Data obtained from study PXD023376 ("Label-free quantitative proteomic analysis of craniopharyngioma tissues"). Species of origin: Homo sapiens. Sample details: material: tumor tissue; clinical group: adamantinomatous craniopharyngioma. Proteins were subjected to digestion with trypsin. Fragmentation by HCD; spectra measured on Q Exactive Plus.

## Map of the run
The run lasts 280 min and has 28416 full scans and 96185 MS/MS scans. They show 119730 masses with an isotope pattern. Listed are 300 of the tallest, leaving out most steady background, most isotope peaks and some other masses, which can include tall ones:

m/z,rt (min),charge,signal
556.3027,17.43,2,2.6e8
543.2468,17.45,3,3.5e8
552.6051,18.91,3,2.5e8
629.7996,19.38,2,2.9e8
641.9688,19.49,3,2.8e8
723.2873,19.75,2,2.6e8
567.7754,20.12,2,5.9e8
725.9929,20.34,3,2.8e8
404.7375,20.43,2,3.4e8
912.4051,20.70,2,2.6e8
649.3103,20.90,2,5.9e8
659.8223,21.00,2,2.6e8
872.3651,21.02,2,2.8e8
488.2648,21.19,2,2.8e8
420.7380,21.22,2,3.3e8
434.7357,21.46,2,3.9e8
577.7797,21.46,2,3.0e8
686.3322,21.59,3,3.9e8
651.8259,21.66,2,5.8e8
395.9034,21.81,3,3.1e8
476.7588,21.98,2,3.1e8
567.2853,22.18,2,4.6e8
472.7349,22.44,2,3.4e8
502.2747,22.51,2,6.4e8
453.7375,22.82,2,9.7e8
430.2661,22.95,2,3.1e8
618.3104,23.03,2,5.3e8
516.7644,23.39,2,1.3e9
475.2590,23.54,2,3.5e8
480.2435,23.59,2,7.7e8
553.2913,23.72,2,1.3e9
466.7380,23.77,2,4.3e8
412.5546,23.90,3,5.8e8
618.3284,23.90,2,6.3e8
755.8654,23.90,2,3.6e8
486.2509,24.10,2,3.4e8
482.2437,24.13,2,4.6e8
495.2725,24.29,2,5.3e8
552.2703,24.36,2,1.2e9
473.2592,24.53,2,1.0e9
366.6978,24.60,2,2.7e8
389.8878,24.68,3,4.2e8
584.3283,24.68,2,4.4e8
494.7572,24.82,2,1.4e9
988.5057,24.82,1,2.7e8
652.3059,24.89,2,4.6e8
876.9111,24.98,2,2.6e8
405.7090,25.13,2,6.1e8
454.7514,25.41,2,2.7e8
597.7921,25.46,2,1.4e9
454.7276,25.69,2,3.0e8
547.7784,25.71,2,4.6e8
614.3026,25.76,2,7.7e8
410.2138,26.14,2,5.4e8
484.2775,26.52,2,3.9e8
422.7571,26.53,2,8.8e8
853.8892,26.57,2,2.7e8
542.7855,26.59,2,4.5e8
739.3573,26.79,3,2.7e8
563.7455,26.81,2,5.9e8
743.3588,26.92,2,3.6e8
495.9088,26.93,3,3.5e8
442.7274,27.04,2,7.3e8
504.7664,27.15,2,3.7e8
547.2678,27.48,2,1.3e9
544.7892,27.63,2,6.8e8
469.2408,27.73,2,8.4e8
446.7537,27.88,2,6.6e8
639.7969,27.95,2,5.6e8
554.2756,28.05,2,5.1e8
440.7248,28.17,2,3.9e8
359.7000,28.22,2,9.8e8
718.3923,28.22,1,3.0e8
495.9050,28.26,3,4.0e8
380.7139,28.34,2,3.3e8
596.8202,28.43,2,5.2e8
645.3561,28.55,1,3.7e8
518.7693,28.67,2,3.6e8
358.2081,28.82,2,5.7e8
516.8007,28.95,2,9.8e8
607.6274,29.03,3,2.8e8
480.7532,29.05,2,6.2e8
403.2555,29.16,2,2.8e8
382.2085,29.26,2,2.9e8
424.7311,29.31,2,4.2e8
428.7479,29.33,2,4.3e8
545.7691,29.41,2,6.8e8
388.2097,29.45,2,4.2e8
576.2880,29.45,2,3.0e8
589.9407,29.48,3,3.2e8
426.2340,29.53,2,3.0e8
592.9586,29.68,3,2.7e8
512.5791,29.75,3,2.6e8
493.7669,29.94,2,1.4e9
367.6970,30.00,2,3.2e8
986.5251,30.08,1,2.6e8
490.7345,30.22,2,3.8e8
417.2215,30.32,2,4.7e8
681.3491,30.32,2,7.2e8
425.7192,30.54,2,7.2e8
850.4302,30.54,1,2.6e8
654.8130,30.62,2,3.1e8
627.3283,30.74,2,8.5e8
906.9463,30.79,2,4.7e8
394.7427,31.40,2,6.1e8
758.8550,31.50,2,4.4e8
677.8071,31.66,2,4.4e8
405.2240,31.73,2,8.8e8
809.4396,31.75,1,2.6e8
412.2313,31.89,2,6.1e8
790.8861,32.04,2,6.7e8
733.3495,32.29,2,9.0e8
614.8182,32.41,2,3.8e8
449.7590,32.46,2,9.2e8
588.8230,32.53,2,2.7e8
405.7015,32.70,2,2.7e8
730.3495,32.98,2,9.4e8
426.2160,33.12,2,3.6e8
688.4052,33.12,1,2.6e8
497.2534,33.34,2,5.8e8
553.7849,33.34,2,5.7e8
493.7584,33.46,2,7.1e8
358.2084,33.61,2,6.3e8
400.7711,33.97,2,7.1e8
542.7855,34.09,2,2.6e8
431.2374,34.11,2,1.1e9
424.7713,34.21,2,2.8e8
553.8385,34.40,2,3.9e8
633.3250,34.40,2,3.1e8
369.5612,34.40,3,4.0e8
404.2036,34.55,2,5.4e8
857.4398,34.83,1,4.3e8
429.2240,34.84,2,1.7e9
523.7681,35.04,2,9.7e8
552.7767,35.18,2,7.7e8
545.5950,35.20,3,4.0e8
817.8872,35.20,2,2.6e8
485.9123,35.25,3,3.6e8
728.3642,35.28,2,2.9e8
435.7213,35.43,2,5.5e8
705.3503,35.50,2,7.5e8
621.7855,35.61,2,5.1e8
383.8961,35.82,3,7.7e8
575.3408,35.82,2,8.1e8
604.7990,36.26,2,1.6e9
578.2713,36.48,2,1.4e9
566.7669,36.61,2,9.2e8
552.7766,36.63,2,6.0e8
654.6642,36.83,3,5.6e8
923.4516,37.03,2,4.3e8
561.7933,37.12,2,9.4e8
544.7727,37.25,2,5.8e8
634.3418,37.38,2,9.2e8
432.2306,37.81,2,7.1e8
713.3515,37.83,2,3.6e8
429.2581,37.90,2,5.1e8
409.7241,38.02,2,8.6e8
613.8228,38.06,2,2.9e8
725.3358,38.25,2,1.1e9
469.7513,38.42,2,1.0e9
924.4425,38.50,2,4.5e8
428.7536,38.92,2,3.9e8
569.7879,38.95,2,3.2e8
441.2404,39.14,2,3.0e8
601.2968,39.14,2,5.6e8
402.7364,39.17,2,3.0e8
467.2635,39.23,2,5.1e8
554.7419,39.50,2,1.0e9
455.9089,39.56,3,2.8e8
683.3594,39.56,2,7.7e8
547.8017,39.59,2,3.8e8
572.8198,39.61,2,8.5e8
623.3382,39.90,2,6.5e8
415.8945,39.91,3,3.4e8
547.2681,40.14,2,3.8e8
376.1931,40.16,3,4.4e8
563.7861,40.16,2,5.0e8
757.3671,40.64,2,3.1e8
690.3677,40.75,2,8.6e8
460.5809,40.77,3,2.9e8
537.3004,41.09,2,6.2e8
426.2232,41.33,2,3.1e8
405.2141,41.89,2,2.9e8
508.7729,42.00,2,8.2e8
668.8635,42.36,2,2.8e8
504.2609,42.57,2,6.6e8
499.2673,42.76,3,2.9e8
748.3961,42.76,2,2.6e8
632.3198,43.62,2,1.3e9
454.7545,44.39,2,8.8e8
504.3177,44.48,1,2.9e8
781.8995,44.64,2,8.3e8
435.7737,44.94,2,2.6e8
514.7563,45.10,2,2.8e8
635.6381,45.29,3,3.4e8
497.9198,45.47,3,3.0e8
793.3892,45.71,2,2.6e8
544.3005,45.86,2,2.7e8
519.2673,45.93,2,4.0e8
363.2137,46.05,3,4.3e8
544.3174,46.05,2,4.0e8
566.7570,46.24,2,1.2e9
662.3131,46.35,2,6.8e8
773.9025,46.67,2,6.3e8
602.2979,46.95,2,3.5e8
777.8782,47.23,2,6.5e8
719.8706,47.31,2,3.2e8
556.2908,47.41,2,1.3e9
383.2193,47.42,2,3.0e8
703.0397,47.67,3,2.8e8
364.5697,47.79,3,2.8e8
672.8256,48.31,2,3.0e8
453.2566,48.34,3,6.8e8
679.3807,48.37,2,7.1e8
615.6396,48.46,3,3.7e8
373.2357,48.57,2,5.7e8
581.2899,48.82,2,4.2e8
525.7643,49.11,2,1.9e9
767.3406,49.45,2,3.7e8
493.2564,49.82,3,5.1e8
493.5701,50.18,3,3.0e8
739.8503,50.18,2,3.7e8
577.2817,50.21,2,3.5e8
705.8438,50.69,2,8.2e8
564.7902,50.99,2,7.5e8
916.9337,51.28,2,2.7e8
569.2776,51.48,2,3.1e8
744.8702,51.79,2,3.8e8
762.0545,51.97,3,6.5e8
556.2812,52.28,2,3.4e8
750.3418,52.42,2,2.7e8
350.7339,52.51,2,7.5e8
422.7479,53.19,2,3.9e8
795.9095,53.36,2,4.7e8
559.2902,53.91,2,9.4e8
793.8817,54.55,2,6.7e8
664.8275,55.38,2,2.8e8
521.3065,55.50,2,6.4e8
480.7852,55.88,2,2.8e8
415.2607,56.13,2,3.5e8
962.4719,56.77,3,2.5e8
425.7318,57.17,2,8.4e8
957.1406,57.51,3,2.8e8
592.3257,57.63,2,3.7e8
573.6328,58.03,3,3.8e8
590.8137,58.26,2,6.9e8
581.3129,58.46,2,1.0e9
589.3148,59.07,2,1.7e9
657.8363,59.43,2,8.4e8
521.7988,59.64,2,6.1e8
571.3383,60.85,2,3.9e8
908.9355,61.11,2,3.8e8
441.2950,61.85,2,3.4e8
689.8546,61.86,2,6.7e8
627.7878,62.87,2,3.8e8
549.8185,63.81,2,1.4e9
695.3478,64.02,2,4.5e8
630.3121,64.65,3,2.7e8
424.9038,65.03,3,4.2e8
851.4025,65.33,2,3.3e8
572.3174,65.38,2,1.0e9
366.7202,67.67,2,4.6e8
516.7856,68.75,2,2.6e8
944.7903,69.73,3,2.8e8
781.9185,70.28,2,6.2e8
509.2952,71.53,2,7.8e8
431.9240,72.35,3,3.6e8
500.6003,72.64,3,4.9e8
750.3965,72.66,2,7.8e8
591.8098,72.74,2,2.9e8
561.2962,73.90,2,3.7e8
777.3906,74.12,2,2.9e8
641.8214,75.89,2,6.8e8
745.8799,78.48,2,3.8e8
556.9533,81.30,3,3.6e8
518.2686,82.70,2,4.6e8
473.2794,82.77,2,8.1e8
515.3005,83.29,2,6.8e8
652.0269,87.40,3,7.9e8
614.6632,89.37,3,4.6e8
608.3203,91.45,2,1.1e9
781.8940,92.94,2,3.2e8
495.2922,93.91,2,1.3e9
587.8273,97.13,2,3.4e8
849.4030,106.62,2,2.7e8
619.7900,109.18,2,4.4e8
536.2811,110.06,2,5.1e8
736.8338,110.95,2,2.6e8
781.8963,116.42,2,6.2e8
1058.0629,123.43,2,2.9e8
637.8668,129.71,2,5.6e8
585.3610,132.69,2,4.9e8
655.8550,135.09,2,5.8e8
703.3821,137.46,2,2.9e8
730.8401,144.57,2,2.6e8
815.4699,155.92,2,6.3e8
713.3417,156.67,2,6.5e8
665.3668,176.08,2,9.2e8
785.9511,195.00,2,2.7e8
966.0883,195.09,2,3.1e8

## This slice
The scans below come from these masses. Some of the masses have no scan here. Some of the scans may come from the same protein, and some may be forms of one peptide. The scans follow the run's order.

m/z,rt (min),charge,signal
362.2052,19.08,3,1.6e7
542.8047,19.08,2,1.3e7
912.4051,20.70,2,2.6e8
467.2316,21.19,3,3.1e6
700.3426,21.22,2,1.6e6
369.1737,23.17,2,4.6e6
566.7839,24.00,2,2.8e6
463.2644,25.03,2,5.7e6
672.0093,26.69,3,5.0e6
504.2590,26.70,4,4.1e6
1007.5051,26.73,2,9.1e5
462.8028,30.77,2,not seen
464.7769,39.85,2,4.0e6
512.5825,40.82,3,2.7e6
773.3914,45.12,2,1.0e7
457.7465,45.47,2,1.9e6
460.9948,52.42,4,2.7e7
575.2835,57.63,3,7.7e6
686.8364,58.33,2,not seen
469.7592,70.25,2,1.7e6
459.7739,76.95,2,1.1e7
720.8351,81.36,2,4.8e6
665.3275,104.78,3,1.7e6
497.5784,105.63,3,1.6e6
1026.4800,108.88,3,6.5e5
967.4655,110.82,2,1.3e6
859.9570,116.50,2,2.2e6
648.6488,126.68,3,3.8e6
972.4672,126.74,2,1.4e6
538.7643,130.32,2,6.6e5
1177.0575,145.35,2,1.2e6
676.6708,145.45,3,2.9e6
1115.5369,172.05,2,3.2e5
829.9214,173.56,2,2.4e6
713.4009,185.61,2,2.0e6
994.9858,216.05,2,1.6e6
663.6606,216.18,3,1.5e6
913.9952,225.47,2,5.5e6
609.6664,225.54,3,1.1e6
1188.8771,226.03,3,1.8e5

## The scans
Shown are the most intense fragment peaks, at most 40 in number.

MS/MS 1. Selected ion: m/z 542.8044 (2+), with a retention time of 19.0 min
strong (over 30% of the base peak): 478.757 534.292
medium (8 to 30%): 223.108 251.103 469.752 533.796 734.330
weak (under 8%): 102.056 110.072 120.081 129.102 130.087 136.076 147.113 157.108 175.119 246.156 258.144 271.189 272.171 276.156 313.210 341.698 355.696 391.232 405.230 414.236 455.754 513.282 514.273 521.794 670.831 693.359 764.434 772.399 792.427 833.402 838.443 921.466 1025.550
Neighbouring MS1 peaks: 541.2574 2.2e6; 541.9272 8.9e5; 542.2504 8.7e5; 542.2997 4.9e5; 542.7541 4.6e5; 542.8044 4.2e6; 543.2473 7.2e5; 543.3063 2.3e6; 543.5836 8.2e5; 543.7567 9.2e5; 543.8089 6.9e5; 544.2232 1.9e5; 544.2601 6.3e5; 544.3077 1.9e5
What each peak is: 147.113 [y1 +K]; 276.156 [y2 +E]; 772.399 [y7]; 313.210 [b2 +RR]; 355.696 [b6^2]; 405.230 [b7^2 +V]; 469.752 [b8^2 +E]; 129.102 [y1-H2O]; 130.087 [y1-NH3]; 258.144 [y2-H2O]; 693.359 [b6-NH3]; 792.427 [b7-NH3]; 921.466 [b8-NH3]; 533.796 [parent-H2O^2]; 534.292 [parent-NH3^2]; 102.056 [immonium E]
Matches:
#1 RRPGGWVEK (0.99)

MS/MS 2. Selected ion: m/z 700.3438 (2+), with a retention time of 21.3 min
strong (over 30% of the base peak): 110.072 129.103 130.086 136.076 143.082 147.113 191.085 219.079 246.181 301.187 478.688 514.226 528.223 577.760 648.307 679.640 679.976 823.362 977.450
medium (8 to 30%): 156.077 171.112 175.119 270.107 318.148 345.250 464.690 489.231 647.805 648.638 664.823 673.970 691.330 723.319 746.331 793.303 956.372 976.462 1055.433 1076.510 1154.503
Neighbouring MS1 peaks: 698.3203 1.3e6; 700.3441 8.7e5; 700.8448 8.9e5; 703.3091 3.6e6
What each peak is: 147.113 [y1 +K]; 246.181 [y2 +V]; 345.250 [y3 +V]; 664.823 [y11^2]; 793.303 [b7]; 956.372 [b8 +Y]; 478.688 [b8^2]; 1055.433 [b9 +V]; 528.223 [b9^2]; 1154.503 [b10 +V]; 577.760 [b10^2]; 129.103 [y1-H2O]; 130.086 [y1-NH3]; 270.107 [b3-H2O]; 691.330 [parent-H2O^2]; 110.072 [immonium H]; 136.076 [immonium Y]
Matches:
#1 ASEAHC[Carbamidomethyl]HYVVVK (0.99)

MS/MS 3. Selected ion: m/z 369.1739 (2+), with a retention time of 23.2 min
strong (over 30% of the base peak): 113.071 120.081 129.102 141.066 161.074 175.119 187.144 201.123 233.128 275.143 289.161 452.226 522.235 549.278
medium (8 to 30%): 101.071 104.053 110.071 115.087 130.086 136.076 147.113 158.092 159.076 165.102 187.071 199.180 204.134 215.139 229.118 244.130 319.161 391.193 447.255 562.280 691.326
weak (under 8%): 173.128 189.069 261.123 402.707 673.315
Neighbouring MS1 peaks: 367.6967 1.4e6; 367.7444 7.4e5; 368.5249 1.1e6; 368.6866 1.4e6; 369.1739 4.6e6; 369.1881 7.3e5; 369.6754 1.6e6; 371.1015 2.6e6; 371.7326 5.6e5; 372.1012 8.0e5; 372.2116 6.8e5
What each peak is: 175.119 [y1 +R]; 289.161 [y3 +GG]; 452.226 [y4 +Y]; 549.278 [y5 +P]; 275.143 [y5^2]; 189.069 [b2 +GM]; 158.092 [y1-NH3]; 161.074 [a2]; 104.053 [immonium M]; 136.076 [immonium Y]
Matches:
#1 GMPYGGR (0.98)

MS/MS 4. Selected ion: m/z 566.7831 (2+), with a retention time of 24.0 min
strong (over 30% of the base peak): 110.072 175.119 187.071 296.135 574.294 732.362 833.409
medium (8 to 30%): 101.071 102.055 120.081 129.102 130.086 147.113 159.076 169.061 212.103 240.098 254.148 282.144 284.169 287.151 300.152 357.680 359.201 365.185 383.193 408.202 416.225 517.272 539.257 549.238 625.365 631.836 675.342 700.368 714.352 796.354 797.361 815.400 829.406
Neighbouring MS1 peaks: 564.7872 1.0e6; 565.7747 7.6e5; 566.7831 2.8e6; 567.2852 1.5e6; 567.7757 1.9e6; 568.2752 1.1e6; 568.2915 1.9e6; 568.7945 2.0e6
What each peak is: 175.119 [y1 +R]; 359.201 [y3 +PS]; 416.225 [y4 +G]; 517.272 [y5 +T]; 574.294 [y6 +G]; 675.342 [y7 +T]; 732.362 [y8 +G]; 833.409 [y9 +T]; 187.071 [b2 +EG]; 300.152 [b3 +L]; 714.352 [y8-H2O]; 357.680 [y8-H2O^2]; 815.400 [y9-H2O]; 408.202 [y9-H2O^2]; 169.061 [b2-H2O]; 282.144 [b3-H2O]; 383.193 [b4-H2O]; 102.055 [a1]; 159.076 [a2]
Matches:
#1 EGLTGTGTGPSR (0.99)

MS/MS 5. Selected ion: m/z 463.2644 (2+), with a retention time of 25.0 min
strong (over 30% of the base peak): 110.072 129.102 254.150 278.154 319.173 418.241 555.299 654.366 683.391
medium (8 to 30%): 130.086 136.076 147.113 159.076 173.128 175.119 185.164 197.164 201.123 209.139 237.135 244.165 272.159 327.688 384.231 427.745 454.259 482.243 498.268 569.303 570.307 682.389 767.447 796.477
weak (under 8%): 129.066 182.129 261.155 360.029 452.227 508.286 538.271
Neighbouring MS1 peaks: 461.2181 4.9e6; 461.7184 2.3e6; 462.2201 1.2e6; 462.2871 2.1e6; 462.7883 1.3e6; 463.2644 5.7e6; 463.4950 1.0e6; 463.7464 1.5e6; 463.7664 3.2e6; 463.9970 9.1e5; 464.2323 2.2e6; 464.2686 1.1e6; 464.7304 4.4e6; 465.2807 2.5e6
What each peak is: 175.119 [y1 +R]; 319.173 [y3 +GS]; 418.241 [y4 +V]; 555.299 [y5 +H]; 278.154 [y5^2]; 654.366 [y6 +V]; 327.688 [y6^2]; 767.447 [y7 +L]; 384.231 [y7^2]; 427.745 [y8^2 +S]; 159.076 [b2 +AS]; 272.159 [b3 +L]; 508.286 [b5 +VH]; 538.271 [y5-NH3]; 254.150 [b3-H2O]; 244.165 [a3]; 454.259 [parent-H2O^2]; 173.128 [internal-SL-CO]; 201.123 [internal-SL]; 209.139 [internal-VH-CO]; 237.135 [internal-VH]; 110.072 [immonium H]
Matches:
#1 ASLVHVGSR (0.90)
#2 GTLRPPER (0.05)
The evidence is split between these peptides.

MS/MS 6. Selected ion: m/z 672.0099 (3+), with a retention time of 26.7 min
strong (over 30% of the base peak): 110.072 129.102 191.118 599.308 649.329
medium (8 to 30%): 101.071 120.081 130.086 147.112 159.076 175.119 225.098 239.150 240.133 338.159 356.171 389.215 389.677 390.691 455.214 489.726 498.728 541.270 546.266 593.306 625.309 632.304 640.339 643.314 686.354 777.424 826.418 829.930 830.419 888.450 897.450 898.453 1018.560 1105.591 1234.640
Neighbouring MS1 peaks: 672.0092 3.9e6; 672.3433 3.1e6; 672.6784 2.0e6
What each peak is: 147.112 [y1 +K]; 389.215 [y3 +NQ]; 649.329 [y5 +PY]; 777.424 [y6 +K]; 1018.560 [y8 +IQ]; 1105.591 [y9 +S]; 1234.640 [y10 +E]; 686.354 [y11^2 +H]; 829.930 [y14^2 +SSL]; 898.453 [y15^2 +H]; 599.308 [y15^3]; 356.171 [b3 +AFH]; 643.314 [b6 +SSL]; 390.691 [b7^2 +H]; 455.214 [b8^2 +E]; 498.728 [b9^2 +S]; 129.102 [y1-H2O]; 130.086 [y1-NH3]; 632.304 [y5-NH3]; 888.450 [y7-NH3]; 338.159 [b3-H2O]; 625.309 [b6-H2O]; 489.726 [b9-H2O^2]; 546.266 [b10-H2O^2]; 191.118 [a2]; 225.098 [internal-HS]; 101.071 [immonium Q]; 110.072 [immonium H]; 120.081 [immonium F]
Matches:
#1 AFHSSLHESIQKPYNQK (0.99)

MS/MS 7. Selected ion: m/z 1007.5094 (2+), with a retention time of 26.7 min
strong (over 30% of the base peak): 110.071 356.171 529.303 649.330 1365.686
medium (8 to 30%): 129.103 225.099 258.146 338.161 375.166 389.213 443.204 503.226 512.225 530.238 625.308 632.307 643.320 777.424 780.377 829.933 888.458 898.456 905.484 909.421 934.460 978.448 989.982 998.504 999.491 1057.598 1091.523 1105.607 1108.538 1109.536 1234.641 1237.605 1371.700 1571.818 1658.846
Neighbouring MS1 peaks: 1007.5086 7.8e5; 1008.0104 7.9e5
Same neutral mass as scan 6, at another charge and at about the same time. Shared peaks include that scan's b6, y3, y5, y6, y9, y10, y14^2 and y15^2.
What each peak is: 389.213 [y3 +NQK]; 649.330 [y5 +PY]; 777.424 [y6 +K]; 905.484 [y7 +Q]; 1105.607 [y9 +SI]; 1234.641 [y10 +E]; 1371.700 [y11 +H]; 1571.818 [y13 +SL]; 1658.846 [y14 +S]; 829.933 [y14^2]; 898.456 [y15^2 +H]; 356.171 [b3 +AFH]; 443.204 [b4 +S]; 530.238 [b5 +S]; 643.320 [b6 +L]; 780.377 [b7 +H]; 909.421 [b8 +E]; 1109.536 [b10 +SI]; 1237.605 [b11 +Q]; 1365.686 [b12 +K]; 934.460 [b16^2]; 129.103 [y1-H2O]; 258.146 [y2-NH3]; 632.307 [y5-NH3]; 888.458 [y7-NH3]; 338.161 [b3-H2O]; 512.225 [b5-H2O]; 625.308 [b6-H2O]; 978.448 [b9-H2O]; 1091.523 [b10-H2O]; 998.504 [parent-H2O^2]; 225.099 [internal-HS]; 375.166 [internal-PYN]; 503.226 [internal-PYNQ]; 110.071 [immonium H]
Matches:
#1 AFHSSLHESIQKPYNQK (0.99)

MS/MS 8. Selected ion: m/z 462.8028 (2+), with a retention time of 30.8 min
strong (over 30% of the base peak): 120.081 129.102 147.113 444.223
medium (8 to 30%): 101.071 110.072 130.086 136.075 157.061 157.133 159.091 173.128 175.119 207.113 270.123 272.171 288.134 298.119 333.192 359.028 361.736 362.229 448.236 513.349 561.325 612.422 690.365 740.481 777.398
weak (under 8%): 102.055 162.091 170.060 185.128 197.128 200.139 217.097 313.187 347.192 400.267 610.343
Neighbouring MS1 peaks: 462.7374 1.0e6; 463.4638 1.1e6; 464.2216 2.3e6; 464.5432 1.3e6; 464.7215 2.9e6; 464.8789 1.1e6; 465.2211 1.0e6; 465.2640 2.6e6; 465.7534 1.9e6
What each peak is: 175.119 [y1 +R]; 272.171 [y2 +P]; 400.267 [y3 +K]; 513.349 [y4 +L]; 612.422 [y5 +V]; 740.481 [y6 +Q]; 185.128 [b2 +AL]; 313.187 [b3 +Q]; 362.229 [y6-NH3^2]; 157.133 [a2]; 101.071 [immonium Q]
Matches:
#1 ALQVLKPR (0.99)

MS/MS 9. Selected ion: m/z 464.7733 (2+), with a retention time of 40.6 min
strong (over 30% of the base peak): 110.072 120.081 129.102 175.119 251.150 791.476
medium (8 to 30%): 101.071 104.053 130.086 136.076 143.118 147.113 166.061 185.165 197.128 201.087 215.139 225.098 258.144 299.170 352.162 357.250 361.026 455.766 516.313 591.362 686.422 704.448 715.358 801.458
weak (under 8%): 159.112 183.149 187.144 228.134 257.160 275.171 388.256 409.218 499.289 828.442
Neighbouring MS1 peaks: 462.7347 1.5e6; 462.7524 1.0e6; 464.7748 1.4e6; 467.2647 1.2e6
What each peak is: 175.119 [y1 +R]; 591.362 [y5]; 704.448 [y6 +L]; 791.476 [y7 +S]; 225.098 [b2 +HS]; 409.218 [b4 +LA]; 257.160 [y2-NH3]; 455.766 [parent-H2O^2]; 110.072 [immonium H]; 120.081 [immonium F]
Matches:
#1 HSLAFVVR (0.95)

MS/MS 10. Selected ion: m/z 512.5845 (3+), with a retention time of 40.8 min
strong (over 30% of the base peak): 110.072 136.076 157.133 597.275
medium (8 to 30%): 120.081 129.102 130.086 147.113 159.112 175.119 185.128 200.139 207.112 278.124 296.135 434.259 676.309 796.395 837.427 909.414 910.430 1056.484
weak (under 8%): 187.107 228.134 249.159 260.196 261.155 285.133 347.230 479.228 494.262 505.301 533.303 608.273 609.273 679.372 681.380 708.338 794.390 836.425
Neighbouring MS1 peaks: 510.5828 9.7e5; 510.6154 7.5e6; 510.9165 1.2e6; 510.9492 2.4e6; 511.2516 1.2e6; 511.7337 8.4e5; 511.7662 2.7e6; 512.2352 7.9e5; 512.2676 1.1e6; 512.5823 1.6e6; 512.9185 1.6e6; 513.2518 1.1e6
What each peak is: 147.113 [y1 +K]; 260.196 [y2 +L]; 347.230 [y3 +S]; 434.259 [y4 +S]; 505.301 [y5 +A]; 794.390 [y8 +DSS]; 909.414 [y9 +D]; 1056.484 [y10 +F]; 597.275 [y11^2 +H]; 676.309 [y13^2 +SA]; 185.128 [b2 +AI]; 129.102 [y1-H2O]; 130.086 [y1-NH3]; 157.133 [a2]; 278.124 [internal-SAH-H2O]; 285.133 [internal-HF]; 296.135 [internal-SAH]; 110.072 [immonium H]; 120.081 [immonium F]
Matches:
#1 AISAHFDDSSASSLK (0.99)

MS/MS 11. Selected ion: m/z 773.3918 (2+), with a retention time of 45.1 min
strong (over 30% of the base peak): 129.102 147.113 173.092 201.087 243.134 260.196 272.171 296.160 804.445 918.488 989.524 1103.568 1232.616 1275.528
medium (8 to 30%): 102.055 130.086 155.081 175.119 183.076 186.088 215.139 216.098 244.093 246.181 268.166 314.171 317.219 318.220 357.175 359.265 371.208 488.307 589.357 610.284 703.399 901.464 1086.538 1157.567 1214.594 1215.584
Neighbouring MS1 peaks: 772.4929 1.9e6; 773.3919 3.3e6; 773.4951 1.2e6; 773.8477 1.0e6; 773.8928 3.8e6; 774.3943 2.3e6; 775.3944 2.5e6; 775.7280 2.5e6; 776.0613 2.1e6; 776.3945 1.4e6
What each peak is: 147.113 [y1 +K]; 260.196 [y2 +L]; 359.265 [y3 +V]; 488.307 [y4 +E]; 589.357 [y5 +T]; 703.399 [y6 +N]; 804.445 [y7 +T]; 918.488 [y8 +N]; 989.524 [y9 +A]; 1103.568 [y10 +N]; 1232.616 [y11 +E]; 201.087 [b2 +EA]; 314.171 [b3 +L]; 129.102 [y1-H2O]; 130.086 [y1-NH3]; 901.464 [y8-NH3]; 1086.538 [y10-NH3]; 1214.594 [y11-H2O]; 1215.584 [y11-NH3]; 183.076 [b2-H2O]; 296.160 [b3-H2O]; 610.284 [b6-H2O]; 102.055 [a1]; 173.092 [a2]; 186.088 [internal-NA]; 215.139 [internal-LE-CO]; 216.098 [internal-NT]; 243.134 [internal-LE]; 244.093 [internal-EN]; 357.175 [internal-LEN]
Matches:
#1 EALENANTNTEVLK (0.99)

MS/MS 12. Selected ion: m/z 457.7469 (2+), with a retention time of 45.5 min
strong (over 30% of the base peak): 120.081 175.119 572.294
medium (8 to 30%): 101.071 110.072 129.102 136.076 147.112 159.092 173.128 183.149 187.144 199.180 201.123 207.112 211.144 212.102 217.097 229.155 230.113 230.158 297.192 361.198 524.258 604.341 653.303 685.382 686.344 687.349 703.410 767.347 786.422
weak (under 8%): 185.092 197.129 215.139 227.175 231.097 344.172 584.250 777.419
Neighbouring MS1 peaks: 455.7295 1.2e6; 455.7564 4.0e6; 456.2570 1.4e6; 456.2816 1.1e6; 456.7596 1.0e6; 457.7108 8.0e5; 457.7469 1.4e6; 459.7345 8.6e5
What each peak is: 175.119 [y1 +R]; 361.198 [y2 +W]; 572.294 [y4 +NP]; 685.382 [y5 +L]; 786.422 [y6 +T]; 230.113 [b3 +GAT]; 344.172 [y2-NH3]; 212.102 [b3-H2O]; 101.071 [a2]; 159.092 [immonium W]
Matches:
#1 GATLNPWR (0.99)

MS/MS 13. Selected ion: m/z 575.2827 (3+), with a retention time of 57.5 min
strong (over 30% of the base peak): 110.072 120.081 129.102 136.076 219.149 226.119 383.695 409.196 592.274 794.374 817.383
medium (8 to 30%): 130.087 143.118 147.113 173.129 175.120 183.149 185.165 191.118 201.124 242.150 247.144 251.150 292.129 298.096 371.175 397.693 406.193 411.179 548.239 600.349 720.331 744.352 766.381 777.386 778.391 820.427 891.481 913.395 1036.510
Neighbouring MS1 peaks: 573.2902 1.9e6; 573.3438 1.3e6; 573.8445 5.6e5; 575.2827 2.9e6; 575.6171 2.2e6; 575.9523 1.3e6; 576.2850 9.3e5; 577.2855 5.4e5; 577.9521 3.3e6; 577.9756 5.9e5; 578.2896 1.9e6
What each peak is: 147.113 [y1 +K]; 406.193 [y4 +GSD]; 592.274 [y5 +W]; 720.331 [y6 +Q]; 817.383 [y7 +P]; 409.196 [y7^2]; 247.144 [b2 +FV]; 794.374 [b6]; 397.693 [b6^2]; 129.102 [y1-H2O]; 130.087 [y1-NH3]; 219.149 [a2]; 766.381 [a6]; 226.119 [internal-PQ]; 251.150 [internal-IH]; 298.096 [internal-HC[Carbamidomethyl]]; 411.179 [internal-IHC[Carbamidomethyl]]; 548.239 [internal-IHC[Carbamidomethyl]H]; 110.072 [immonium H]; 120.081 [immonium F]
Matches:
#1 FVIHC[Carbamidomethyl]HIPQWGSDK (0.99)

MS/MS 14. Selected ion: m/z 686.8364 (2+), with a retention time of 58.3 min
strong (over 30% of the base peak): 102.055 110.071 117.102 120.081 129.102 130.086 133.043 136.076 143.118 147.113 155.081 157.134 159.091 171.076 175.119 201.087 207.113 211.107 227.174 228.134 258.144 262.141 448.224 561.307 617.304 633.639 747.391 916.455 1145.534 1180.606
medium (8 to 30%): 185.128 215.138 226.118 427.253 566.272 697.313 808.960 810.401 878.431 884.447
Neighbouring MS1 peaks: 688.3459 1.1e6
What each peak is: 147.113 [y1 +K]; 617.304 [y5]; 1145.534 [y9]; 228.134 [b2 +VQ]; 129.102 [y1-H2O]; 130.086 [y1-NH3]; 211.107 [b2-NH3]; 566.272 [internal-WLHE]; 102.055 [immonium E]; 110.071 [immonium H]; 120.081 [immonium F]; 159.091 [immonium W]
Matches:
#1 VQNDWLHEGFK (0.90)

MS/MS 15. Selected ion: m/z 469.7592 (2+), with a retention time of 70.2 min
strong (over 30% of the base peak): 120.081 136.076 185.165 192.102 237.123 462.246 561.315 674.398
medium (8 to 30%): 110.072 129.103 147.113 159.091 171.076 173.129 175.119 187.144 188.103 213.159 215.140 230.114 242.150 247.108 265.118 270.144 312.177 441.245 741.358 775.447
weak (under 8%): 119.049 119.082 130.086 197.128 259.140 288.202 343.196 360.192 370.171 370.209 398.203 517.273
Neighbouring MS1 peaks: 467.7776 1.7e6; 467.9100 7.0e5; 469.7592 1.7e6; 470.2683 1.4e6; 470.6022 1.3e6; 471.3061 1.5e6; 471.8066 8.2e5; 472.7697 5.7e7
What each peak is: 175.119 [y1 +R]; 462.246 [y3 +WT]; 561.315 [y4 +V]; 674.398 [y5 +L]; 775.447 [y6 +T]; 265.118 [b2 +YT]; 259.140 [y2-NH3]; 247.108 [b2-H2O]; 360.192 [b3-H2O]; 237.123 [a2]; 185.165 [internal-LV-CO]; 187.144 [internal-TL-CO]; 197.128 [internal-TL-H2O]; 213.159 [internal-LV]; 215.140 [internal-TL]; 136.076 [immonium Y]; 159.091 [immonium W]
Matches:
#1 YTLVWTR (0.99)

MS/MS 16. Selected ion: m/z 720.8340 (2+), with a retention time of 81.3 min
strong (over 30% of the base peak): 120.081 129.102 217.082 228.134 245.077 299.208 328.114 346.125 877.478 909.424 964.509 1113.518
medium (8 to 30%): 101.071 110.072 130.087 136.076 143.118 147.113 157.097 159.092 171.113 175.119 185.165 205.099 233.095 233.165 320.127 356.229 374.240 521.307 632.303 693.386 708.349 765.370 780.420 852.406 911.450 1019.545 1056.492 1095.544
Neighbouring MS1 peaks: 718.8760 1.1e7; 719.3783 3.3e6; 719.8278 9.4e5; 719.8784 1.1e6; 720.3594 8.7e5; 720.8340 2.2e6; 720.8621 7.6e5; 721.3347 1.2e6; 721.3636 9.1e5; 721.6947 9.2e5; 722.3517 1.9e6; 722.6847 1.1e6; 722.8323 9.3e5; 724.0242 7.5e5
What each peak is: 147.113 [y1 +K]; 374.240 [y3 +QV]; 521.307 [y4 +F]; 693.386 [y6 +TA]; 780.420 [y7 +S]; 877.478 [y8 +P]; 964.509 [y9 +S]; 1095.544 [y10 +M]; 245.077 [b2 +DE]; 346.125 [b3 +T]; 129.102 [y1-H2O]; 130.087 [y1-NH3]; 356.229 [y3-H2O]; 328.114 [b3-H2O]; 217.082 [a2]; 205.099 [internal-TM-CO]; 228.134 [internal-QV]; 233.095 [internal-TM]; 320.127 [internal-TMS]; 632.303 [internal-PSTAFQ]; 101.071 [immonium Q]; 120.081 [immonium F]
Matches:
#1 DETMSPSTAFQVK (0.99)

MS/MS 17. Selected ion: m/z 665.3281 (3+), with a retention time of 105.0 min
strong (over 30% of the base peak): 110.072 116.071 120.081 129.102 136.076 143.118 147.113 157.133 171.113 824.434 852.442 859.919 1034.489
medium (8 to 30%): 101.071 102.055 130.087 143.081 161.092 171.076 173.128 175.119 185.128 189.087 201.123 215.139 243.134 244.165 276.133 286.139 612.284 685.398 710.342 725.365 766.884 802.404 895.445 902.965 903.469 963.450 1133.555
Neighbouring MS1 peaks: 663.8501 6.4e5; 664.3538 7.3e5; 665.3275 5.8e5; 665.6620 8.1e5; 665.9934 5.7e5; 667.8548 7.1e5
What each peak is: 147.113 [y1 +K]; 185.128 [b2 +LA]; 963.450 [b8]; 766.884 [b13^2]; 802.404 [b14^2 +A]; 859.919 [b15^2 +D]; 129.102 [y1-H2O]; 130.087 [y1-NH3]; 157.133 [a2]; 101.071 [immonium Q]; 102.055 [immonium E]
Matches:
#1 LAEM[Oxidation]QRMSENLRGADQK with an M+1 precursor (0.30)
#2 TVGM[Oxidation]LSNMIAFYDMARR with an M+2 precursor (0.05)

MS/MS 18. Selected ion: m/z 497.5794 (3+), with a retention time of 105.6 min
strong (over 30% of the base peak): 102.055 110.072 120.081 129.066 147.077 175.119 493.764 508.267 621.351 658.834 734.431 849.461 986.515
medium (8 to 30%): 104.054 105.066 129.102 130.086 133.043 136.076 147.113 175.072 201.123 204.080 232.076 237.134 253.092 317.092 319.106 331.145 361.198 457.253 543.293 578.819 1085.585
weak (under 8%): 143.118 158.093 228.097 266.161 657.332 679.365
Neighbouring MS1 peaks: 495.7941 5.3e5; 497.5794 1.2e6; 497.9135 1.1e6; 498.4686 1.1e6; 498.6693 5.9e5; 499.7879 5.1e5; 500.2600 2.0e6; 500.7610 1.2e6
What each peak is: 175.119 [y1 +R]; 361.198 [y2 +W]; 508.267 [y3 +F]; 621.351 [y4 +I]; 734.431 [y5 +L]; 849.461 [y6 +D]; 986.515 [y7 +H]; 493.764 [y7^2]; 1085.585 [y8 +V]; 543.293 [y8^2]; 578.819 [y9^2 +A]; 658.834 [y10^2 +C[Carbamidomethyl]]; 175.072 [b2 +SS]; 158.093 [y1-NH3]; 317.092 [b3-H2O]; 147.077 [a2]; 204.080 [internal-C[Carbamidomethyl]A-CO]; 232.076 [internal-C[Carbamidomethyl]A]; 237.134 [internal-VH]; 253.092 [internal-HD]; 319.106 [internal-SC[Carbamidomethyl]A]; 331.145 [internal-C[Carbamidomethyl]AV]; 110.072 [immonium H]; 120.081 [immonium F]; 133.043 [immonium C(cam)]
Matches:
#1 SSC[Carbamidomethyl]AVHDLIFWR (0.99)

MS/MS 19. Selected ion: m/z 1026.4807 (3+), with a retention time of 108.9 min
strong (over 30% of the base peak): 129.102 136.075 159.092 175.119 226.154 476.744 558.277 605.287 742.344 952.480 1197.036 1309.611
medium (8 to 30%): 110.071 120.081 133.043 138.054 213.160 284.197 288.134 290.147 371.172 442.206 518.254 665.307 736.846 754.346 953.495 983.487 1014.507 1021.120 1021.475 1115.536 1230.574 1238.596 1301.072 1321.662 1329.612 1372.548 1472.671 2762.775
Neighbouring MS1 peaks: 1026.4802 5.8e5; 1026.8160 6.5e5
What each peak is: 175.119 [y1 +R]; 290.147 [y2 +D]; 518.254 [y4 +VE]; 605.287 [y5 +S]; 742.344 [y6 +H]; 952.480 [y8 +PI]; 476.744 [y8^2]; 1115.536 [y9 +Y]; 558.277 [y9^2]; 1230.574 [y10 +D]; 1472.671 [y12 +NQ]; 736.846 [y12^2]; 1197.036 [y20^2]; 1309.611 [y22^2 +PK]; 288.134 [b2 +WT]; 1014.507 [b9]; 1329.612 [b12 +ADE]; 665.307 [b12^2]; 371.172 [b3-H2O]; 442.206 [b4-H2O]; 226.154 [internal-PK]; 110.071 [immonium H]; 136.075 [immonium Y]; 159.092 [immonium W]
Matches:
#1 WTTAPKPTMADELYNQDYPIHSVEDR (0.99)

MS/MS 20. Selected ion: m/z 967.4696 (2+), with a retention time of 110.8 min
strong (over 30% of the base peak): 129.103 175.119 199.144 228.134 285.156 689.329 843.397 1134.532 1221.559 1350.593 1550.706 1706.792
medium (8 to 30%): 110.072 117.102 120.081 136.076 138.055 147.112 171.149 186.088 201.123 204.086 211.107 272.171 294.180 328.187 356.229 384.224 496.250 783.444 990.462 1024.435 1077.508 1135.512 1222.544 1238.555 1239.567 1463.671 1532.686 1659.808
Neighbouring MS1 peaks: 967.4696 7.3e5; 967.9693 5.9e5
What each peak is: 175.119 [y1 +R]; 496.250 [y4 +SAY]; 843.397 [y7 +PSY]; 990.462 [y8 +F]; 1077.508 [y9 +S]; 1134.532 [y10 +G]; 1221.559 [y11 +S]; 1350.593 [y12 +E]; 1463.671 [y13 +L]; 1550.706 [y14 +S]; 1706.792 [y16 +GV]; 228.134 [b2 +VQ]; 285.156 [b3 +G]; 384.224 [b4 +V]; 1532.686 [y14-H2O]; 211.107 [b2-NH3]; 356.229 [a4]; 186.088 [internal-QG]; 201.123 [internal-SL]; 120.081 [immonium F]; 136.076 [immonium Y]
Matches:
#1 VQGVSLESGSFPSYSAYR (0.99)

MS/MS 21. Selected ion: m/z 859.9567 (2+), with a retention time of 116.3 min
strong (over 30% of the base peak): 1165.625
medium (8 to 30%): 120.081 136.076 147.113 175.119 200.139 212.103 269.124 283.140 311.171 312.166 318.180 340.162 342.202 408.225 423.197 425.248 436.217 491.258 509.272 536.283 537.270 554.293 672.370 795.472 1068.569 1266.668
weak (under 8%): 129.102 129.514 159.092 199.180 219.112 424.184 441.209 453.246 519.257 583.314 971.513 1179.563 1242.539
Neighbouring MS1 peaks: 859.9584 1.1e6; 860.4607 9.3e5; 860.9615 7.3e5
What each peak is: 147.113 [y1 +K]; 672.370 [y5]; 971.513 [y8 +PTT]; 1068.569 [y9 +P]; 1165.625 [y10 +P]; 583.314 [y10^2]; 1266.668 [y11 +T]; 269.124 [b3 +GPN]; 340.162 [b4 +A]; 453.246 [b5 +L]; 554.293 [b6 +T]; 129.102 [y1-H2O]; 436.217 [b5-NH3]; 536.283 [b6-H2O]; 537.270 [b6-NH3]; 312.166 [a4]; 425.248 [a5]; 212.103 [internal-PN]; 283.140 [internal-PNA]; 159.092 [immonium W]
Matches:
#1 GPNALTPPPTTPEWIK (0.99)

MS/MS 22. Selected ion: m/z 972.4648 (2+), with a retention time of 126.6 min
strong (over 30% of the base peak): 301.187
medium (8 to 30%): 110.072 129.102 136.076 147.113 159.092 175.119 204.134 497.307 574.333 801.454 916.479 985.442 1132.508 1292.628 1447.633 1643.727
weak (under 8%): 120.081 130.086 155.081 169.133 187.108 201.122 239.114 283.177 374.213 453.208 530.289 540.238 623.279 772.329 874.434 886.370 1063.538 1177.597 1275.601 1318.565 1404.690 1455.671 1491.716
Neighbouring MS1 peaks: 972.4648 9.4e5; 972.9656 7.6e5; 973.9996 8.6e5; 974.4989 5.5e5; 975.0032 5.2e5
What each peak is: 147.113 [y1 +K]; 204.134 [y2 +G]; 301.187 [y3 +P]; 497.307 [y5 +PV]; 1404.690 [y12]; 1491.716 [y13 +S]; 453.208 [b4]; 540.238 [b5 +S]; 772.329 [b7 +TM]; 886.370 [b8 +N]; 985.442 [b9 +V]; 1132.508 [b10 +F]; 1318.565 [b11 +W]; 1447.633 [b12 +E]; 1643.727 [b14 +PV]; 129.102 [y1-H2O]; 130.086 [y1-NH3]; 283.177 [y3-H2O]; 623.279 [b6-H2O]; 187.108 [a2]; 155.081 [internal-PG]; 201.122 [internal-VT]; 239.114 [internal-TH]; 110.072 [immonium H]; 120.081 [immonium F]; 159.092 [immonium W]
Matches:
#1 DVTHSTMNVFWEPVPGK (0.90)

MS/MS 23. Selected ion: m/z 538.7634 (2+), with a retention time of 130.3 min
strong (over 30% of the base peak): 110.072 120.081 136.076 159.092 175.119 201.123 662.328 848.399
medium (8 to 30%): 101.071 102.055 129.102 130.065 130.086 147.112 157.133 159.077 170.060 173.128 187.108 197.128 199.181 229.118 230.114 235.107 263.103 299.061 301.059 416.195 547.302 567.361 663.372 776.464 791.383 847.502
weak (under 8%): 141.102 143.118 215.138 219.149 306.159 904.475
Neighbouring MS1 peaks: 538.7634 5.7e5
What each peak is: 175.119 [y1 +R]; 306.159 [y2 +M]; 547.302 [y4 +IQ]; 662.328 [y5 +D]; 848.399 [y6 +W]; 229.118 [b2 +DI]; 416.195 [y6-NH3^2]; 201.123 [a2]; 101.071 [immonium Q]; 159.092 [immonium W]
Matches:
#1 DIWDIQMR (0.99)

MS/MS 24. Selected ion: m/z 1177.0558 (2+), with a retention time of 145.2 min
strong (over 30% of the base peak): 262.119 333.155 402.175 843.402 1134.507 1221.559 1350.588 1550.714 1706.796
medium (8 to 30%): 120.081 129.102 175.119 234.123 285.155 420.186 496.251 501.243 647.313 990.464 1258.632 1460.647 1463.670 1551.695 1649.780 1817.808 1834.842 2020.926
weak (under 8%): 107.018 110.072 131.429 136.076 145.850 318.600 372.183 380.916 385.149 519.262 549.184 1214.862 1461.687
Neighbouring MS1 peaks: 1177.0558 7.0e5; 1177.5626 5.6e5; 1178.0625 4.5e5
Relative to scan 20, the neutral mass is about 419.17 Da heavier. Shared peaks include that scan's y7, y8, y10, y11, y12, y13, y14 and y16. Moved by the same mass: that scan's b2 to 647.313 (b6 here).
What each peak is: 175.119 [y1 +R]; 496.251 [y4 +SAY]; 843.402 [y7 +PSY]; 990.464 [y8 +F]; 1134.507 [y10 +GS]; 1221.559 [y11 +S]; 1350.588 [y12 +E]; 1463.670 [y13 +L]; 1550.714 [y14 +S]; 1649.780 [y15 +V]; 1706.796 [y16 +G]; 1834.842 [y17 +Q]; 2020.926 [y19 +SV]; 262.119 [b2 +NF]; 333.155 [b3 +A]; 420.186 [b4 +S]; 519.262 [b5 +V]; 647.313 [b6 +Q]; 1817.808 [y17-NH3]; 402.175 [b4-H2O]; 501.243 [b5-H2O]; 234.123 [a2]; 285.155 [internal-VQG]; 120.081 [immonium F]; 136.076 [immonium Y]
Matches:
#1 NFASVQGVSLESGSFPSYSAYR (0.99)

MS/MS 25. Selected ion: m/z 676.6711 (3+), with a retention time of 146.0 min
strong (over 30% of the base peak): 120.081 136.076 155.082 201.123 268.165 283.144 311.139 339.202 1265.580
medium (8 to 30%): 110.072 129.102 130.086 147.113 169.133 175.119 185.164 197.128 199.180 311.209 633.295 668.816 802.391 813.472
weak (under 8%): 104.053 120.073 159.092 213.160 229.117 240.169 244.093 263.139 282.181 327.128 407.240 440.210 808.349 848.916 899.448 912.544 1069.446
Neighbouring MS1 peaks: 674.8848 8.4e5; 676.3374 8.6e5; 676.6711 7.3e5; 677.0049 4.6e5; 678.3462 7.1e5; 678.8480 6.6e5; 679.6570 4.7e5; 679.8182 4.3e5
What each peak is: 175.119 [y1 +R]; 1265.580 [b11]; 633.295 [b11^2]; 104.053 [immonium M]; 110.072 [immonium H]; 136.076 [immonium Y]; 159.092 [immonium W]
Matches:
#1 KSSTMVKEGWMVHYTSR with an M+1 precursor (0.30)
#2 C[Carbamidomethyl]DPESITSLVKQHISDAK (0.20)
The evidence is split between these peptides.

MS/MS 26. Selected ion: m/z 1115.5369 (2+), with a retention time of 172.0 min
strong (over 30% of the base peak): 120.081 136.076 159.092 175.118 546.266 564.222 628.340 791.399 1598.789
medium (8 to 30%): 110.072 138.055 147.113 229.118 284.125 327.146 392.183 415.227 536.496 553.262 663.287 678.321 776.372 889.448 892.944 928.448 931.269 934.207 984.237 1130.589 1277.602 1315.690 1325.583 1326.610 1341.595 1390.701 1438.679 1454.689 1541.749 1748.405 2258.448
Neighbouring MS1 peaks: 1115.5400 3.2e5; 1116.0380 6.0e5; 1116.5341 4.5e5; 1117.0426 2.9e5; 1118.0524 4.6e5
What each peak is: 175.118 [y1 +R]; 564.222 [y4 +NC[Carbamidomethyl]D]; 663.287 [y5 +V]; 776.372 [y6 +L]; 889.448 [y7 +L]; 1130.589 [y10 +GAI]; 1315.690 [y12 +GQ]; 1541.749 [y14 +PE]; 1598.789 [y15 +G]; 892.944 [y16^2 +W]; 1454.689 [b14]; 791.399 [y15-NH3^2]; 327.146 [b3-H2O]; 284.125 [internal-GPE]; 159.092 [immonium W]
Matches:
#1 ASWTWGPEGQGAILLVNC[Carbamidomethyl]DR (0.99)

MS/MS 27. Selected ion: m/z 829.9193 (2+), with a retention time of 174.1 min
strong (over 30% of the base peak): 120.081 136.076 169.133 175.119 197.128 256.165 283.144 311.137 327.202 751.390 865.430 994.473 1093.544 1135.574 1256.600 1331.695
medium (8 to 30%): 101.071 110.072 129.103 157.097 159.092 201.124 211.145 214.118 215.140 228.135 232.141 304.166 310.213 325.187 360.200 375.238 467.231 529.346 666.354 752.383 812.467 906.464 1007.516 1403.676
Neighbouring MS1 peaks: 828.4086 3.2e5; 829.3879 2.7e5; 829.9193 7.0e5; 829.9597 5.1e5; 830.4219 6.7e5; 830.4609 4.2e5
What each peak is: 175.119 [y1 +R]; 360.200 [y3 +GQ]; 751.390 [y6 +PFF]; 865.430 [y7 +N]; 994.473 [y8 +E]; 1093.544 [y9 +V]; 1256.600 [y10 +Y]; 1403.676 [y11 +F]; 157.097 [b2 +VG]; 256.165 [b3 +V]; 129.103 [a2]; 283.144 [internal-FY-CO]; 304.166 [internal-GVF]; 311.137 [internal-FY]; 467.231 [internal-GVFY]; 101.071 [immonium Q]; 120.081 [immonium F]; 136.076 [immonium Y]
Matches:
#1 VGVFYVENPFFGQR (0.99)

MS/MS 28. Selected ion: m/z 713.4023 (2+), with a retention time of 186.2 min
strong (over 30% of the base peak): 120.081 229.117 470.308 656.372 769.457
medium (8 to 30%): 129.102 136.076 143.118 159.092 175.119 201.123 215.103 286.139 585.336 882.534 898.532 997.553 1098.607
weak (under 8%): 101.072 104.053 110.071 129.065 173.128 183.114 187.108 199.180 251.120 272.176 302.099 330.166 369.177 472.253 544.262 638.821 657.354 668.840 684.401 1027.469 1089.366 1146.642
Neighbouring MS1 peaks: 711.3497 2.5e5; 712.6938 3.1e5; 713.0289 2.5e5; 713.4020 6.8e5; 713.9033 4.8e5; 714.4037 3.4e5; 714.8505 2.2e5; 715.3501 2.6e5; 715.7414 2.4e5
What each peak is: 175.119 [y1 +R]; 470.308 [y4 +PVV]; 585.336 [y5 +D]; 656.372 [y6 +A]; 769.457 [y7 +L]; 882.534 [y8 +L]; 1098.607 [y10 +TD]; 229.117 [b2 +LD]; 544.262 [b5 +VTD]; 657.354 [b6 +L]; 201.123 [a2]; 187.108 [internal-DV-CO]; 215.103 [internal-DV]; 330.166 [internal-TDL]
Matches:
#1 LDVTDLLADPVVR (0.99)

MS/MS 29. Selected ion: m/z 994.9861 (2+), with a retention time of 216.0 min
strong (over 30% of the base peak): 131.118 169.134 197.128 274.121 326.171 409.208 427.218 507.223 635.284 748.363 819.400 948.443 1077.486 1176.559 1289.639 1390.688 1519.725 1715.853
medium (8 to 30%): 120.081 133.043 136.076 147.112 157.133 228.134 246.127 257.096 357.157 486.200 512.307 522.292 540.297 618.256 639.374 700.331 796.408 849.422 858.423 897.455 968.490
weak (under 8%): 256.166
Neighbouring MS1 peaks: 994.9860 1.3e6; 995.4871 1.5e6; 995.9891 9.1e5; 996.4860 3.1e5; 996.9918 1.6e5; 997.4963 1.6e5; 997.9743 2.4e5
What each peak is: 147.112 [y1 +K]; 507.223 [y4 +C[Carbamidomethyl]AE]; 635.284 [y5 +Q]; 748.363 [y6 +I]; 819.400 [y7 +A]; 948.443 [y8 +E]; 1077.486 [y9 +E]; 1176.559 [y10 +V]; 1289.639 [y11 +L]; 1390.688 [y12 +T]; 1519.725 [y13 +E]; 1715.853 [y15 +PV]; 858.423 [y15^2]; 274.121 [b2 +IC[Carbamidomethyl]]; 700.331 [b6]; 618.256 [y5-NH3]; 849.422 [y15-H2O^2]; 246.127 [a2]; 169.134 [internal-PV-CO]; 197.128 [internal-PV]; 326.171 [internal-PVE]; 357.157 [internal-C[Carbamidomethyl]PV]; 427.218 [internal-PVET]; 486.200 [internal-C[Carbamidomethyl]PVE]; 639.374 [internal-PVETLV]; 133.043 [immonium C(cam)]
Matches:
#1 IC[Carbamidomethyl]PVETLVEEAIQC[Carbamidomethyl]AEK (0.99)

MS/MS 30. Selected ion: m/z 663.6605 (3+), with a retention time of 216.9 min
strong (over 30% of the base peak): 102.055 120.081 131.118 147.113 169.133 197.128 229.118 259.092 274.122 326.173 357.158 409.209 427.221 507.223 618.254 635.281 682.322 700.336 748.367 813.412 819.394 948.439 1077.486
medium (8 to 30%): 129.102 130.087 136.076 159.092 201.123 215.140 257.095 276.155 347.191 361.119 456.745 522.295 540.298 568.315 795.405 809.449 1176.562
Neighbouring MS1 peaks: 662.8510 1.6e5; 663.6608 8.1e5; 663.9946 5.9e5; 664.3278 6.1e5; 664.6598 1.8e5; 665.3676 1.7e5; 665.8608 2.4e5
Same neutral mass as scan 29, in a different charge state. Recurring here: scan 29's y1, y4, y5, y6, y7, y8, y9 and y10.
What each peak is: 147.113 [y1 +K]; 276.155 [y2 +E]; 347.191 [y3 +A]; 507.223 [y4 +C[Carbamidomethyl]]; 635.281 [y5 +Q]; 748.367 [y6 +I]; 819.394 [y7 +A]; 948.439 [y8 +E]; 1077.486 [y9 +E]; 1176.562 [y10 +V]; 274.122 [b2 +IC[Carbamidomethyl]]; 700.336 [b6]; 813.412 [b7 +L]; 129.102 [y1-H2O]; 130.087 [y1-NH3]; 618.254 [y5-NH3]; 682.322 [b6-H2O]; 795.405 [b7-H2O]; 169.133 [internal-PV-CO]; 197.128 [internal-PV]; 201.123 [internal-VE-CO]; 215.140 [internal-TL]; 229.118 [internal-VE]; 259.092 [internal-EE]; 326.173 [internal-PVE]; 357.158 [internal-C[Carbamidomethyl]PV]; 361.119 [internal-C[Carbamidomethyl]AE]; 427.221 [internal-PVET]; 540.298 [internal-PVETL]; 102.055 [immonium E]
Matches:
#1 IC[Carbamidomethyl]PVETLVEEAIQC[Carbamidomethyl]AEK (0.99)

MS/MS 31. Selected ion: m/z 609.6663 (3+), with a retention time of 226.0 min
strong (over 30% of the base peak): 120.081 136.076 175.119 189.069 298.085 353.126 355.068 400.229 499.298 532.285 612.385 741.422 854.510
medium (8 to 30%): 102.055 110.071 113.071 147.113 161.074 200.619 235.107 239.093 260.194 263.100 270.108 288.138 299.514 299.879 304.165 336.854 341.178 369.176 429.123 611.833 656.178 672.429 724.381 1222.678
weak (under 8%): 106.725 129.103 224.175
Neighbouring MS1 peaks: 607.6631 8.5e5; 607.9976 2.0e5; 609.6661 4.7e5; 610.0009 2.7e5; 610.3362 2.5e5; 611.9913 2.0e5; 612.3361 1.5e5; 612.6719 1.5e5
What each peak is: 175.119 [y1 +R]; 400.229 [y3 +PQ]; 200.619 [y3^2]; 499.298 [y4 +V]; 612.385 [y5 +L]; 741.422 [y6 +E]; 854.510 [y7 +L]; 1222.678 [y11]; 189.069 [b2 +GM]; 288.138 [b3 +V]; 161.074 [a2]; 270.108 [internal-PDG]; 304.165 [internal-VFG]; 369.176 [internal-PDGV]; 102.055 [immonium E]; 120.081 [immonium F]
Matches:
#1 GMVFGIPDGVLELVPQR (0.99)

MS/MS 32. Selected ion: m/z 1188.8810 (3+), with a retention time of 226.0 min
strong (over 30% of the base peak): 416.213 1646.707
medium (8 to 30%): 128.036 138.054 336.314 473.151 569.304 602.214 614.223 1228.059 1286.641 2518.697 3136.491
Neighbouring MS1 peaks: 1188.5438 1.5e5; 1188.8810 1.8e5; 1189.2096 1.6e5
What each peak is: 1646.707 [y13]
Matches:
#1 GFFQPC[Carbamidomethyl]YGLLDPLPFYESC[Carbamidomethyl]YLDGC[Carbamidomethyl]YSHKK with an M+3 precursor (0.55)
#2 DKNNMQHRYIELFLNSTPGGGSGM[Oxidation]GGSGMGGYGR with an M+3 precursor (0.15)
The evidence is split between these peptides.

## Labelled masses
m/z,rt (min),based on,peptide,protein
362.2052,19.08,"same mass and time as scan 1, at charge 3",RRPGGWVEK,ATP1A1
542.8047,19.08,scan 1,RRPGGWVEK,ATP1A1
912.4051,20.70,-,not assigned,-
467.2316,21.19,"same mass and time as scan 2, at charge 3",ASEAHC[Carbamidomethyl]HYVVVK,ACOX1
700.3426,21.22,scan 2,ASEAHC[Carbamidomethyl]HYVVVK,ACOX1
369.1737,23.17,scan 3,GMPYGGR,TGM1
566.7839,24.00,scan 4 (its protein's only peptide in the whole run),EGLTGTGTGPSR,DNAJB2 (rests on one peptide)
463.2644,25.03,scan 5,ASLVHVGSR,-
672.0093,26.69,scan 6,AFHSSLHESIQKPYNQK,ATP2B4
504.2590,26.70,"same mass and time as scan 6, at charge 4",AFHSSLHESIQKPYNQK,ATP2B4
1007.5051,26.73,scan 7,AFHSSLHESIQKPYNQK,ATP2B4
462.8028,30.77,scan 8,ALQVLKPR,GDE1
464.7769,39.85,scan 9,HSLAFVVR,RPL7L1
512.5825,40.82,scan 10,AISAHFDDSSASSLK,MACROH2A2
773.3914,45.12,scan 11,EALENANTNTEVLK,CHMP4B
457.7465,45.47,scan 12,GATLNPWR,NLRX1
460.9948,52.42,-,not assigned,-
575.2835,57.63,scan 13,FVIHC[Carbamidomethyl]HIPQWGSDK,MACROH2A2
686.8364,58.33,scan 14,VQNDWLHEGFK,GBP6
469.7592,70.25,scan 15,YTLVWTR,HSPG2
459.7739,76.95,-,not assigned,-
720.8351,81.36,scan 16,DETMSPSTAFQVK,CNTN1
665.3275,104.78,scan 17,LAEM[Oxidation]QRMSENLRGADQK with an M+1 precursor (only a guess),-
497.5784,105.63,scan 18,SSC[Carbamidomethyl]AVHDLIFWR,RTN3 (or a close relative)
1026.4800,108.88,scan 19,WTTAPKPTMADELYNQDYPIHSVEDR,GATM
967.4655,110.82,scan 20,VQGVSLESGSFPSYSAYR,COL12A1
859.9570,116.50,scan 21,GPNALTPPPTTPEWIK,ATP1A1
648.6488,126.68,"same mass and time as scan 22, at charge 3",DVTHSTMNVFWEPVPGK,COL12A1
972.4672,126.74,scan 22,DVTHSTMNVFWEPVPGK,COL12A1
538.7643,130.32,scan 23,DIWDIQMR,GBP2
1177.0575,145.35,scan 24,NFASVQGVSLESGSFPSYSAYR,COL12A1
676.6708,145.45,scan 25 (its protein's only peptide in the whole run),KSSTMVKEGWMVHYTSR with an M+1 precursor (only a guess),"PRKD3, if the peptide is right (rests on one peptide)"
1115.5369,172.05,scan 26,ASWTWGPEGQGAILLVNC[Carbamidomethyl]DR,PADI2
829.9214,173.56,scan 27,VGVFYVENPFFGQR,PADI2
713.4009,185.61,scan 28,LDVTDLLADPVVR,SCD5
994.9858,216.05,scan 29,IC[Carbamidomethyl]PVETLVEEAIQC[Carbamidomethyl]AEK,ECHS1
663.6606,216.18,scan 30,IC[Carbamidomethyl]PVETLVEEAIQC[Carbamidomethyl]AEK,ECHS1
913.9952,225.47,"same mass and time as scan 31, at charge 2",GMVFGIPDGVLELVPQR,HSPG2
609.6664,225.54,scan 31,GMVFGIPDGVLELVPQR,HSPG2
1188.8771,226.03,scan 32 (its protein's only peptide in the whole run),GFFQPC[Carbamidomethyl]YGLLDPLPFYESC[Carbamidomethyl]YLDGC[Carbamidomethyl]YSHKK with an M+3 precursor (uncertain),"TECTA, if the peptide is right (rests on one peptide)"

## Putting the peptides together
- Scans 1 and 21: 2 peptides of Sodium/potassium-transporting ATPase subunit alpha-1 (ATP1A1, P05023). These scans cover residues 76-91 and 1011-1019 of its 1023 residues.
- Scans 10 and 13: 2 peptides of Core histone macro-H2A.2 (MACROH2A2, Q9P0M6). These scans cover residues 272-285 and 333-347 of its 372 residues.
- Scans 15 and 31: 2 peptides of Basement membrane-specific heparan sulfate proteoglycan core protein (HSPG2, P98160). These scans cover residues 486-502 and 1802-1808 of its 4391 residues.
- Scans 20, 22 and 24: 3 peptides of Collagen alpha-1(XII) chain (COL12A1, Q99715). These scans cover residues 1576-1592 and 2533-2554 of its 3063 residues.
- Scans 26 and 27: 2 peptides of Protein-arginine deiminase type-2 (PADI2, Q9Y2J8). These scans cover residues 138-157 and 212-225 of its 665 residues.